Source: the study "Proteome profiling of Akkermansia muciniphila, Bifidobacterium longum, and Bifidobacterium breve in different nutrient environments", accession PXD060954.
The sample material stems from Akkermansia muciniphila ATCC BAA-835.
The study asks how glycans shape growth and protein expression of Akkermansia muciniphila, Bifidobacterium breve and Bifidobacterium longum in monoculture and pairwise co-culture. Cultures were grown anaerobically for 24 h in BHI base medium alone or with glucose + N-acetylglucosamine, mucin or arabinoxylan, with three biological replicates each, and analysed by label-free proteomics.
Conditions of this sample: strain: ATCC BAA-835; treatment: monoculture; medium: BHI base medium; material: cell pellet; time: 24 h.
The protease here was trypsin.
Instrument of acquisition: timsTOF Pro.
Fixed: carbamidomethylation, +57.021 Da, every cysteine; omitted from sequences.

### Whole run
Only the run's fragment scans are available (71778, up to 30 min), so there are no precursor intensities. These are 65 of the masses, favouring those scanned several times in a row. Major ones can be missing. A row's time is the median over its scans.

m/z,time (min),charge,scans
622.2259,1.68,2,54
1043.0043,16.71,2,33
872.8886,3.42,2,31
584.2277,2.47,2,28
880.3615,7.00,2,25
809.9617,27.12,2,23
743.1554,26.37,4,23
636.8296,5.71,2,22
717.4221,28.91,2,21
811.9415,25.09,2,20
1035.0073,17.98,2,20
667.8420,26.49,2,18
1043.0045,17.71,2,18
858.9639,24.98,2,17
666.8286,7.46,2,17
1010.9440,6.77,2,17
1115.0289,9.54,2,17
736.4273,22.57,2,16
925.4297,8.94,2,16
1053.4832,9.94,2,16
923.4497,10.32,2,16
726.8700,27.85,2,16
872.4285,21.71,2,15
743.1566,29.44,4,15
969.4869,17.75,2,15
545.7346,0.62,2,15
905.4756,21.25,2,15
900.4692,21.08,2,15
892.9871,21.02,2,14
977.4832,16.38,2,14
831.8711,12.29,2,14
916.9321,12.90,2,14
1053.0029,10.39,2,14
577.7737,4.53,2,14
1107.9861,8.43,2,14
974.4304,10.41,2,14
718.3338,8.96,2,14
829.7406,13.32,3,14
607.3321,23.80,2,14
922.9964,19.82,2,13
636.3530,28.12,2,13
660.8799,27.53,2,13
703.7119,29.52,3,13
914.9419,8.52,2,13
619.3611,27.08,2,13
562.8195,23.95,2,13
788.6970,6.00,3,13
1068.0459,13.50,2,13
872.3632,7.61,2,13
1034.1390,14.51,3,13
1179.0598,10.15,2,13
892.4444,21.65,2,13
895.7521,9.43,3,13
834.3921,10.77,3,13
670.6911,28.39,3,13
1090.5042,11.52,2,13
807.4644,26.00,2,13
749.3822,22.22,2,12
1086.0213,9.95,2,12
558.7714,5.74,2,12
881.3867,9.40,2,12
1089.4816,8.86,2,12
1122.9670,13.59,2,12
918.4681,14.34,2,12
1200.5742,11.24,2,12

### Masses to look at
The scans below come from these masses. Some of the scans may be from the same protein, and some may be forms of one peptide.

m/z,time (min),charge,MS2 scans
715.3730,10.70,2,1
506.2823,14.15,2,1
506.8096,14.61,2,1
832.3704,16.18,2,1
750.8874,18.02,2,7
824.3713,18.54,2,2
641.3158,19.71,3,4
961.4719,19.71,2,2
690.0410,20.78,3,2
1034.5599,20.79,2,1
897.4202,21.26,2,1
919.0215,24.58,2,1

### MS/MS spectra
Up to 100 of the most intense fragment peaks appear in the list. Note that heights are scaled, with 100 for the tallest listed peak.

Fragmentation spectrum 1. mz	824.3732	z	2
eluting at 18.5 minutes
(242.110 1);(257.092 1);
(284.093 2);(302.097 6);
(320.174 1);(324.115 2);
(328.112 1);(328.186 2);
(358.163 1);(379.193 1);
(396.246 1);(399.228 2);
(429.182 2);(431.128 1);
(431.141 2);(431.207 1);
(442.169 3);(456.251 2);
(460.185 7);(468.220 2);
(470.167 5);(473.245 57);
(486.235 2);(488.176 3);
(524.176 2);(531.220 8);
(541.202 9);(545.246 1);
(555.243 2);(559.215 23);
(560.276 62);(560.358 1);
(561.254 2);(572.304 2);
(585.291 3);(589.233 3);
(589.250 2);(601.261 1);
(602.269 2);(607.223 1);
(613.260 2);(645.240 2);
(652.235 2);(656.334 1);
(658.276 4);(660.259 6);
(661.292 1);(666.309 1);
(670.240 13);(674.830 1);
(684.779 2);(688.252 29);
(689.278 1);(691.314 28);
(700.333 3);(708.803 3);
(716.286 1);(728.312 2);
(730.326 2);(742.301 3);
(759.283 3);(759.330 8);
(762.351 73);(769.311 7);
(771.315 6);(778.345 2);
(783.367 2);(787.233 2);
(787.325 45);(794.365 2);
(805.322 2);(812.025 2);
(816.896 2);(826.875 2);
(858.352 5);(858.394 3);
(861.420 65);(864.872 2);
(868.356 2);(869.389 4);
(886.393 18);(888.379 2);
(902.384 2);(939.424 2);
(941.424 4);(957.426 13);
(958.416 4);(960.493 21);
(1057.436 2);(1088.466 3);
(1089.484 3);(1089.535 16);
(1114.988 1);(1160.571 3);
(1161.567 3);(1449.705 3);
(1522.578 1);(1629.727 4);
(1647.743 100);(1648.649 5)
Candidate: EGDWAEVVAMSPGSGR 0.99
Annotation:
mz,ion
1647.743,prec
762.351,y_8
861.420,y_9
560.276,y_6
473.245,y_5
787.325,b_7
688.252,b_6
691.314,y_7
559.215,b_5
960.493,y_10
886.393,b_8
1089.535,y_11
957.426,b_9
670.240,b_6-H2O
541.202,b_5-H2O
531.220,a_5
759.330,a_7
769.311,b_7-H2O
302.097,b_3
660.259,a_6
470.167,b_4-H2O
488.176,b_4
1161.567,y_12 isotope
1088.466,b_10
1160.571,y_12
858.394,a_8
939.424,b_9-H2O
486.235,int WAEV
328.186,int EVV

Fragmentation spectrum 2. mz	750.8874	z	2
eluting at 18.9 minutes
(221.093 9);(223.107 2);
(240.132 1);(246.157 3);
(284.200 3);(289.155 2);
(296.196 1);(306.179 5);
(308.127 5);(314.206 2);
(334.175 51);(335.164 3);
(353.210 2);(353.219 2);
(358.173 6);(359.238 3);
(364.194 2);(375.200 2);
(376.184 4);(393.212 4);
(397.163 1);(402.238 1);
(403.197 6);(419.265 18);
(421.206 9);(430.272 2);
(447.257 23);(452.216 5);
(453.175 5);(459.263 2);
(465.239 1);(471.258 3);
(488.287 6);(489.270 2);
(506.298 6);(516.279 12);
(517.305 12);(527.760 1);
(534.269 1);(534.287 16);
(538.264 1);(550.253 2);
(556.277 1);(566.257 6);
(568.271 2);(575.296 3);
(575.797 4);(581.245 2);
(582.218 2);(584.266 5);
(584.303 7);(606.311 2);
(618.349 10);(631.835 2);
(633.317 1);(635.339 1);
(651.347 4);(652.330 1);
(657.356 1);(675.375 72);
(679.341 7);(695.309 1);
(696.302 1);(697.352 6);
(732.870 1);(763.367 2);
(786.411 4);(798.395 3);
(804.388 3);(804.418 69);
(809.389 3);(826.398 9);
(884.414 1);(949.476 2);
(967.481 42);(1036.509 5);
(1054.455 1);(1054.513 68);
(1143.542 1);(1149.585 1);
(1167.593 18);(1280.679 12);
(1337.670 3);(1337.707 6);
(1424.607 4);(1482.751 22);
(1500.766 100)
Candidate: YGLLSYEGTSALAR 0.99
Annotation:
mz,ion
1500.766,prec
675.375,y_7
804.418,y_8
1054.513,y_10
334.175,b_3
967.481,y_9
447.257,b_4
419.265,a_4
1167.593,y_11
534.287,b_5
517.305,y_5
1280.679,y_12
516.279,b_5-H2O
618.349,y_6
221.093,b_2
826.398,b_7
584.303,y_11^2+
679.341,b_6-H2O
1337.707,y_13
697.352,b_6
506.298,a_5
306.179,a_3
1036.509,y_10-H2O
575.797,y_11-NH3^2+
786.411,y_8-H2O
575.296,y_11-H2O^2+
359.238,y_3
246.157,y_2
798.395,a_7
430.272,y_4
314.206,int LLS
631.835,y_12-H2O^2+
949.476,y_9-H2O
1149.585,y_11-H2O
527.760,y_10^2+
657.356,y_7-H2O
296.196,int LLS-H2O

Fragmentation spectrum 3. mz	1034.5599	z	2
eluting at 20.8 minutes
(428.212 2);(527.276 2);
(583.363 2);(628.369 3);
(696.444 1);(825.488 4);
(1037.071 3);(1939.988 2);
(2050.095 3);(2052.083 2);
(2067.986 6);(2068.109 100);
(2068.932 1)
Candidate: KPMLLLEPGENFAPVEGVK 0.90
Annotation:
mz,ion
2068.109,prec
825.488,b_7
628.369,y_6
583.363,b_5
696.444,b_6

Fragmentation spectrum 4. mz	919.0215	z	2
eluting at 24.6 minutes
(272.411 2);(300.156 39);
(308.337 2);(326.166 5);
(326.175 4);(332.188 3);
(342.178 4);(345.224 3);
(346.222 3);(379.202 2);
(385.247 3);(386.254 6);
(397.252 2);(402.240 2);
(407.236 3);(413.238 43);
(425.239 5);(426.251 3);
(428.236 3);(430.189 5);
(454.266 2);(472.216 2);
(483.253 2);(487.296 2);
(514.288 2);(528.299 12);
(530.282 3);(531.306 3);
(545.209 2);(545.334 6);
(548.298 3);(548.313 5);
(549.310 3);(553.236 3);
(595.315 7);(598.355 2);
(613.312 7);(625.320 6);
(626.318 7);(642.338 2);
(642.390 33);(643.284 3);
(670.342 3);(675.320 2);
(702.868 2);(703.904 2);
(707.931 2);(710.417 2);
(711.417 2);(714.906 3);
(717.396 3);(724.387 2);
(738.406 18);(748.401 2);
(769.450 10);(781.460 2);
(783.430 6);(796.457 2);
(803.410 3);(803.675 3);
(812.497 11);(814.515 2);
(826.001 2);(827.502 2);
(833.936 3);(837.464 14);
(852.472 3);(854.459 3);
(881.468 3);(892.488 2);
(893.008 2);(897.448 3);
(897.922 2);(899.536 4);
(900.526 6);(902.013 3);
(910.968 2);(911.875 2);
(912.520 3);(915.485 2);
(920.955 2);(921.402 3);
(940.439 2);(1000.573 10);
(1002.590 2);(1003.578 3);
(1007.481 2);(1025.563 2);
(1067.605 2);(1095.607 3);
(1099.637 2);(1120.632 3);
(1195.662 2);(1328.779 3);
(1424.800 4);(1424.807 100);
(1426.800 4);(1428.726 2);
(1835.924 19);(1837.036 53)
Candidate: ADIIPDIVTSGLPTVAVR 0.99
Annotation:
mz,ion
1424.807,y_14
1837.036,prec
413.238,b_4
300.156,b_3
642.390,y_6
738.406,b_7
837.464,b_8
812.497,y_8
769.450,y_15^2+
1000.573,y_10
545.334,y_5
625.320,b_6
425.239,int PDIV
899.536,y_9
385.247,a_4
345.224,y_3
1099.637,y_11
598.355,y_12-NH3^2+
1025.563,b_10
703.904,y_14-H2O^2+
1195.662,b_12
826.001,y_16^2+

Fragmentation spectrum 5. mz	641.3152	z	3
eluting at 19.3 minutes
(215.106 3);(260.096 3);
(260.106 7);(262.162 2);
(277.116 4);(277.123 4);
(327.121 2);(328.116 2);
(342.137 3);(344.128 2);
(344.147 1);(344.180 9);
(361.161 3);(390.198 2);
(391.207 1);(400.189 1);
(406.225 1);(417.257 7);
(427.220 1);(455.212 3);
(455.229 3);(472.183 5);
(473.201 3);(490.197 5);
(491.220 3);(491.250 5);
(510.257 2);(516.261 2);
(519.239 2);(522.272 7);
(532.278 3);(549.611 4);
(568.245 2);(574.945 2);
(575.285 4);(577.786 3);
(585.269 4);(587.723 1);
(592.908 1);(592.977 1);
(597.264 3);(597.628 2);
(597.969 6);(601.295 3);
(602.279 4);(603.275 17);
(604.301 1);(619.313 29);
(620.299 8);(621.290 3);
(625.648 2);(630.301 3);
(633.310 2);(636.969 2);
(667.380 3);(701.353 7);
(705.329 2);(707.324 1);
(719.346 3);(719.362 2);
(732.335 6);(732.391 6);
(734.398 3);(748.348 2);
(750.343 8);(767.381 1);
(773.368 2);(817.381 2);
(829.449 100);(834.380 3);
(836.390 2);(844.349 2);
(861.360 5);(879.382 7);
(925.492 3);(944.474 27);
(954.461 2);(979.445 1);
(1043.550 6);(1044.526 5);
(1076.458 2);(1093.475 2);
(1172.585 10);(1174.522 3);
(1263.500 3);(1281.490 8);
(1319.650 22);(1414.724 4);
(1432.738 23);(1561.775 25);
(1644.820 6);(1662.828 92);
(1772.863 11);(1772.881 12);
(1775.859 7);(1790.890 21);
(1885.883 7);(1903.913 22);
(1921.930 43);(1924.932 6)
Candidate: MQTELFEVDPLSDNRK 0.99
Annotation:
mz,ion
829.449,y_7
1662.828,y_14
1921.930,prec
619.313,y_5
944.474,y_8
1561.775,y_13
1432.738,y_12
1319.650,y_11
1790.890,y_15
603.275,b_5
1772.881,y_15-H2O
1172.585,y_10
344.180,int TEL
750.343,b_6
260.106,b_2
522.272,y_9^2+
1775.859,b_15
879.382,b_7
417.257,y_3
732.391,y_6
1043.550,y_9
732.335,b_6-H2O
1644.820,y_14-H2O
472.183,b_4-H2O
861.360,b_7-H2O
491.250,int TELF
490.197,b_4
585.269,b_5-H2O
277.116,int FE
575.285,a_5
1414.724,y_12-H2O
602.279,y_5-NH3
577.786,y_10-H2O^2+
601.295,y_5-H2O
532.278,y_4
390.198,int ELF
344.128,b_3-NH3
519.239,int ELFE
597.628,y_15^3+
1076.458,b_9-NH3
1093.475,b_9
406.225,y_7-H2O^2+

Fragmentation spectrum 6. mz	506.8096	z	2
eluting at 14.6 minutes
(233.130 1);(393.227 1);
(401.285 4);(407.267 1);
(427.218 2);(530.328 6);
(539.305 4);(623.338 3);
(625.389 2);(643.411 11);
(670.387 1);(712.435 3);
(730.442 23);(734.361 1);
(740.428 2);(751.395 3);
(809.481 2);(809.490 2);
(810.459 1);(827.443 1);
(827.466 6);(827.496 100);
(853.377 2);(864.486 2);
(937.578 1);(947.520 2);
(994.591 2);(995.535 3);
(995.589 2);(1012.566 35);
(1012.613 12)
Candidate: GKPSLELLR 0.99
Annotation:
mz,ion
827.496,y_7
730.442,y_6
1012.613,prec
643.411,y_5
530.328,y_4
401.285,y_3
712.435,y_6-H2O
809.490,y_7-H2O
427.218,int PSLE
937.578,y_8-H2O

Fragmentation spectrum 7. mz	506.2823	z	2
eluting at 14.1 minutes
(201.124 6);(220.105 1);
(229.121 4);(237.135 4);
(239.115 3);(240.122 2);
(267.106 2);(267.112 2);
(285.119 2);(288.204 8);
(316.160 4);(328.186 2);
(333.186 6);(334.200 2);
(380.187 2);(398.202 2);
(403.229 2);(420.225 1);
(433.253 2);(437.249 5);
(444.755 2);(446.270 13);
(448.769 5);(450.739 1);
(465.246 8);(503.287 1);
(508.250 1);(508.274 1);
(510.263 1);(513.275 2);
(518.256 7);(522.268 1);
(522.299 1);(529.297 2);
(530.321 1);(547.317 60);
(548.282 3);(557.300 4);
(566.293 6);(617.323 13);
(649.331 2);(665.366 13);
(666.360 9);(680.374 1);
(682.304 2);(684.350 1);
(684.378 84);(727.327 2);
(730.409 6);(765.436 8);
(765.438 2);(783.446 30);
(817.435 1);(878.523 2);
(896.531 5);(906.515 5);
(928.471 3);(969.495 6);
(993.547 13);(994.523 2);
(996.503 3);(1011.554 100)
Candidate: DLVHTLASR 0.99
Annotation:
mz,ion
1011.554,prec
684.378,y_6
547.317,y_5
783.446,y_7
446.270,y_4
465.246,b_4
765.436,y_7-H2O
333.186,y_3
201.124,a_2
566.293,b_5
896.531,y_8
448.769,y_8^2+
437.249,a_4
229.121,b_2
316.160,y_3-NH3
237.135,int VH
548.282,b_5-H2O
239.115,int HT
328.186,b_3
878.523,y_8-H2O

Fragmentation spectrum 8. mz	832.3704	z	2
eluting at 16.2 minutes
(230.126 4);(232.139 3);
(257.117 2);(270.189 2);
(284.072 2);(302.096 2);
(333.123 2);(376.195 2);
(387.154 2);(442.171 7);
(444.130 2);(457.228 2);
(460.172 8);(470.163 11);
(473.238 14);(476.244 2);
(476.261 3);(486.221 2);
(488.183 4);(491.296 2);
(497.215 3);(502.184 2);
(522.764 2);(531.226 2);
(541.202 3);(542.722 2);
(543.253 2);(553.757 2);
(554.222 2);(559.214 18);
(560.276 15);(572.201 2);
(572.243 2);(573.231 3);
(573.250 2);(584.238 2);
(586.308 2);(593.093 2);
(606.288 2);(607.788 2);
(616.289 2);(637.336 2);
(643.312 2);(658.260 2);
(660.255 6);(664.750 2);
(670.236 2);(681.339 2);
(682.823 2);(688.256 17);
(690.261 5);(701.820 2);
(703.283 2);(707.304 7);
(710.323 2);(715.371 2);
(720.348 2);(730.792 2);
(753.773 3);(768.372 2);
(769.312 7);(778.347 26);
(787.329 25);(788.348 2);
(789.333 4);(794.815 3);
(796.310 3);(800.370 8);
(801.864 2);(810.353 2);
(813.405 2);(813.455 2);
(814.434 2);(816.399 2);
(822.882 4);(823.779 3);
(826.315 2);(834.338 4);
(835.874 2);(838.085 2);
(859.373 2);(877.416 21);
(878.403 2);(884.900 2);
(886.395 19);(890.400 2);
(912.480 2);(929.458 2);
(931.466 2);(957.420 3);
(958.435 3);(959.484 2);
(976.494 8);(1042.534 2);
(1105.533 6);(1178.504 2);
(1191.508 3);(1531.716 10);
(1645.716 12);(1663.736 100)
Relative to scan 1, the neutral mass is about 15.99 Da heavier. Shared peaks include scan 1's b_4, b_5, b_6, b_7, b_8, b_9, y_5 and y_6. Shifted by that mass: scan 1's y_7 to 707.304, y_8 to 778.347, y_9 to 877.416, y_10 to 976.494, y_11 to 1105.533.
Candidate: EGDWAEVVAM[Oxidation]SPGSGR 0.99
Annotation:
mz,ion
1663.736,prec
778.347,y_8
787.329,b_7
877.416,y_9
886.395,b_8
559.214,b_5
688.256,b_6
560.276,y_6
473.238,y_5
470.163,b_4-H2O
976.494,y_10
800.370,prec-CH4SO^2+
769.312,b_7-H2O
707.304,y_7
1105.533,y_11
488.183,b_4
957.420,b_9
232.139,y_2
1191.508,b_11
541.202,b_5-H2O
670.236,b_6-H2O
643.312,y_7-CH4SO
302.096,b_3
376.195,y_4
543.253,y_6-NH3

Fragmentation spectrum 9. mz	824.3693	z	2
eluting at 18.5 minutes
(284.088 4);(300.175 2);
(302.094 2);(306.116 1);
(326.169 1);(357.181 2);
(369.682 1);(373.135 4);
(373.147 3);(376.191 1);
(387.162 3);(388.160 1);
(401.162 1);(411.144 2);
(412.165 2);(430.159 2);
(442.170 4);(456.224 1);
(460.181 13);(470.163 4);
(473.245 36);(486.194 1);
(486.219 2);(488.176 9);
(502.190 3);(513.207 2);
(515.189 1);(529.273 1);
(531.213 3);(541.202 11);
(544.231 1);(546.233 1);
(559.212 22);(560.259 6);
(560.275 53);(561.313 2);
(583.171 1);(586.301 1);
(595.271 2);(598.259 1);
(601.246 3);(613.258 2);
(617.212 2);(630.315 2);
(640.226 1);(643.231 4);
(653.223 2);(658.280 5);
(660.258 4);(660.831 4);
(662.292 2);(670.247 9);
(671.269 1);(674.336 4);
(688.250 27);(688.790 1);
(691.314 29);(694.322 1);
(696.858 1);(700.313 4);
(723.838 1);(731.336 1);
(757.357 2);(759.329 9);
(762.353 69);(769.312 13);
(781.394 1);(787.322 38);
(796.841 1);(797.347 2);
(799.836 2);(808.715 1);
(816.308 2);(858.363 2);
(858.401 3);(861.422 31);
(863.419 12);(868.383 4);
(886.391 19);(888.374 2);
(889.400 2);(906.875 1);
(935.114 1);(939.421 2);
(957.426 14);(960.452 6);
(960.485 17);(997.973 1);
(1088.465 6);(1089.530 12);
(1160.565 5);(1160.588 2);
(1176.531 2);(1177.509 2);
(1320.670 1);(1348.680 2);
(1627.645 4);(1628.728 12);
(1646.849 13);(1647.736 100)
Same precursor as scan 1 and at about the same time. The peaks in common include that scan's y_5, y_6, y_7, y_8, y_9, y_10, y_11 and y_12.
Candidate: EGDWAEVVAMSPGSGR 0.99
Annotation:
mz,ion
1647.736,prec
762.353,y_8
560.275,y_6
787.322,b_7
473.245,y_5
861.422,y_9
691.314,y_7
688.250,b_6
559.212,b_5
886.391,b_8
960.485,y_10
957.426,b_9
769.312,b_7-H2O
460.181,a_4
1089.530,y_11
541.202,b_5-H2O
759.329,a_7
670.247,b_6-H2O
488.176,b_4
1088.465,b_10
1160.565,y_12
470.163,b_4-H2O
660.258,a_6
868.383,b_8-H2O
284.088,b_3-H2O
531.213,a_5
502.190,int DWAE
373.147,int DWA
387.162,int WAE
939.421,b_9-H2O
302.094,b_3
376.191,y_4
731.336,y_14^2+

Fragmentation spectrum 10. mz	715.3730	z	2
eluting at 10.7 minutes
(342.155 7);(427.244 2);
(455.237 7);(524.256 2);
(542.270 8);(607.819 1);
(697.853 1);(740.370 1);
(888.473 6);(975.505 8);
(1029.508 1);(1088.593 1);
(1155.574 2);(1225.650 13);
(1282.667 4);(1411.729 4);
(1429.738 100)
Candidate: FGHISPTSASAVQK 0.99
Annotation:
mz,ion
1429.738,prec
1225.650,y_12
542.270,b_5
975.505,y_10
342.155,b_3
455.237,b_4
888.473,y_9
1282.667,y_13
427.244,a_4
1155.574,b_12
524.256,b_5-H2O
1088.593,y_11
740.370,b_7

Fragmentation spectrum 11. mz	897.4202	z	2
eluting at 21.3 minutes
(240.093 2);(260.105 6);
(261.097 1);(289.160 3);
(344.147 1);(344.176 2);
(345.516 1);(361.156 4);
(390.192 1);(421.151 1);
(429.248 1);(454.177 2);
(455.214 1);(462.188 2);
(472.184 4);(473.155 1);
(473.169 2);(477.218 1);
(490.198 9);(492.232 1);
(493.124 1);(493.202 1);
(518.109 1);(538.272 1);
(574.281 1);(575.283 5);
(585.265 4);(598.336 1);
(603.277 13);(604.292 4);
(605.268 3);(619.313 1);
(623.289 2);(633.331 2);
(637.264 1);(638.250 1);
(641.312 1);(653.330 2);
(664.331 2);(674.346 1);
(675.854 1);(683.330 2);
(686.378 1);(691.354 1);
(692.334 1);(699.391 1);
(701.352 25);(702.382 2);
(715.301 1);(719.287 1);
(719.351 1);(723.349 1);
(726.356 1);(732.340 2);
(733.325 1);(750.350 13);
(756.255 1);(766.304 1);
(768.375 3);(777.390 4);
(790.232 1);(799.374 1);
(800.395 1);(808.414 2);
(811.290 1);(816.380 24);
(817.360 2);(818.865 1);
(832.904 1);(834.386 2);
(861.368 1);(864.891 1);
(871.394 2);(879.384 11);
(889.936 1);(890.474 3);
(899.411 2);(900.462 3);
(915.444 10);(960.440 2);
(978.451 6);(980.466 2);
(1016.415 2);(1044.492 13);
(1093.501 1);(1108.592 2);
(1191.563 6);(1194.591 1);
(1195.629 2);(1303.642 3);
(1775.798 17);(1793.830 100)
Compared with scan 5, the neutral mass is about 128.10 Da lighter. Shared peaks include that scan's b_2, b_4, b_5, b_6 and b_7. Shifted by that mass: that scan's y_3 to 289.160 (y_2 here), y_7 to 701.352 (y_6 here), y_8 to 816.380 (y_7 here), y_9 to 915.444 (y_8 here), y_10 to 1044.492 (y_9 here).
Candidate: MQTELFEVDPLSDNR 0.99
Annotation:
mz,ion
1793.830,prec
701.352,y_6
816.380,y_7
750.350,b_6
603.277,b_5
1044.492,y_9
879.384,b_7
915.444,y_8
490.198,b_4
978.451,b_8
1191.563,y_10
260.105,b_2
575.283,a_5
585.265,b_5-H2O
472.184,b_4-H2O
361.156,b_3
289.160,y_2
1303.642,b_11
732.340,b_6-H2O
960.440,b_8-H2O
473.169,b_4-NH3
733.325,b_6-NH3
1093.501,b_9
799.374,y_7-NH3
861.368,b_7-H2O

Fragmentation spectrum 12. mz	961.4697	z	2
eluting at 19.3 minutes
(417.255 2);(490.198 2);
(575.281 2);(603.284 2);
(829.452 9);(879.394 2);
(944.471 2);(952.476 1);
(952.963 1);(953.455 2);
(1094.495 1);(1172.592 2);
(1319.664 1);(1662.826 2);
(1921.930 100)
The same neutral mass as scan 5, in a different charge state and at about the same time. Shared peaks include that scan's b_5, b_7, y_3, y_7, y_8, y_10, y_11 and y_14.
Candidate: MQTELFEVDPLSDNRK 0.99
Annotation:
mz,ion
1921.930,prec
829.452,y_7
603.284,b_5
1172.592,y_10
944.471,y_8
490.198,b_4
417.255,y_3
879.394,b_7
1662.826,y_14
1319.664,y_11
952.476,prec-H2O^2+
952.963,prec-NH3^2+

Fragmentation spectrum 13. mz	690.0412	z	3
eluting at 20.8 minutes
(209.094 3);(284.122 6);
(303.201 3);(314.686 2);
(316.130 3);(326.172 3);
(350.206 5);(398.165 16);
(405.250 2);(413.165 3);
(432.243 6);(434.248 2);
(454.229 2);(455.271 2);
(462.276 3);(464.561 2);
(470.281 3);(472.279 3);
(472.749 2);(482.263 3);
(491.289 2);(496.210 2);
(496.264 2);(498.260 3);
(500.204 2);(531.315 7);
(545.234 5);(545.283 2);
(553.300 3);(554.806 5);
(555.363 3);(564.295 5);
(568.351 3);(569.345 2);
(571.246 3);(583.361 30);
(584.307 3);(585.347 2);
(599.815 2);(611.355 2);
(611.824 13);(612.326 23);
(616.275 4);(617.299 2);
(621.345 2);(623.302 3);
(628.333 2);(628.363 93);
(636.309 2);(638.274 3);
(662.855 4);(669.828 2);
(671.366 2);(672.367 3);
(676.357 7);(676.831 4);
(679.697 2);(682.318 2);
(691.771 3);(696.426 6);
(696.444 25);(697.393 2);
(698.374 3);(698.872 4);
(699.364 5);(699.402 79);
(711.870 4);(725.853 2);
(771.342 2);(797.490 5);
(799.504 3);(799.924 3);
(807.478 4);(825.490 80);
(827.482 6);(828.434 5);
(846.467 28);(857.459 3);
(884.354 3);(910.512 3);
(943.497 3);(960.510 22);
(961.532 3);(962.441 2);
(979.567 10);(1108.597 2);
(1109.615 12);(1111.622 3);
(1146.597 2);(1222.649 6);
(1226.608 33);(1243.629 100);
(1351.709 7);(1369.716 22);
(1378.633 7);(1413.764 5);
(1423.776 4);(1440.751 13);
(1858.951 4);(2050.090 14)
The same neutral mass as scan 3, at another charge and at about the same time. Recurring here: scan 3's b_5, b_6, b_7 and y_6.
Candidate: KPMLLLEPGENFAPVEGVK 0.99
Annotation:
mz,ion
1243.629,y_12
628.363,y_6
825.490,b_7
699.402,y_7
1226.608,y_12-NH3
583.361,b_5
846.467,y_8
696.444,b_6
1369.716,b_12
960.510,y_9
398.165,int PGEN
611.824,b_11^2+
1440.751,b_13
979.567,b_9
1351.709,b_12-H2O
531.315,y_5
676.357,b_12-H2O^2+
432.243,y_4
284.122,int EPG
1222.649,b_11
545.234,int PGENF
554.806,b_10^2+
350.206,y_7^2+
797.490,a_7
616.275,int PGENFA
711.870,b_13-H2O^2+
807.478,b_7-H2O
482.263,int PVEGV
555.363,a_5
470.281,b_4
799.924,y_15^2+
413.165,int EPGE
943.497,y_9-NH3
326.172,int PVE
303.201,y_3
568.351,int PMLLL
1146.597,y_11
1108.597,b_10
697.393,int PMLLLE
455.271,int PMLL
314.686,y_6^2+
545.283,y_10^2+

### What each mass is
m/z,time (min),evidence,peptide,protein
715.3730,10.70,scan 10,FGHISPTSASAVQK,Threonylcarbamoyl-AMP synthase (B2UMG3)
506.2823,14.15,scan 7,DLVHTLASR,Threonylcarbamoyl-AMP synthase (B2UMG3)
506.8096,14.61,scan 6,GKPSLELLR,Threonylcarbamoyl-AMP synthase (B2UMG3)
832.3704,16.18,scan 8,EGDWAEVVAM[Oxidation]SPGSGR,Threonylcarbamoyl-AMP synthase (B2UMG3)
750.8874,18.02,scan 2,YGLLSYEGTSALAR,Threonylcarbamoyl-AMP synthase (B2UMG3)
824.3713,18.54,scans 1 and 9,EGDWAEVVAMSPGSGR,Threonylcarbamoyl-AMP synthase (B2UMG3)
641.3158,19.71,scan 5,MQTELFEVDPLSDNRK,Threonylcarbamoyl-AMP synthase (B2UMG3)
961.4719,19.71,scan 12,MQTELFEVDPLSDNRK,Threonylcarbamoyl-AMP synthase (B2UMG3)
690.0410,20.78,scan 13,KPMLLLEPGENFAPVEGVK,Threonylcarbamoyl-AMP synthase (B2UMG3)
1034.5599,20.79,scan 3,KPMLLLEPGENFAPVEGVK,Threonylcarbamoyl-AMP synthase (B2UMG3)
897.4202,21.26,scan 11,MQTELFEVDPLSDNR,Threonylcarbamoyl-AMP synthase (B2UMG3)
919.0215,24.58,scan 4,ADIIPDIVTSGLPTVAVR,Threonylcarbamoyl-AMP synthase (B2UMG3)

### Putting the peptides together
- Scans 1, 2, 3, 4, 5, 6, 7, 8, 9, 10, 11, 12 and 13: 9 peptides of Threonylcarbamoyl-AMP synthase (Amuc_0269, B2UMG3). These scans cover residues 1-16, 88-96, 109-126, 152-165, 197-205 and 250-298 of its 348 residues.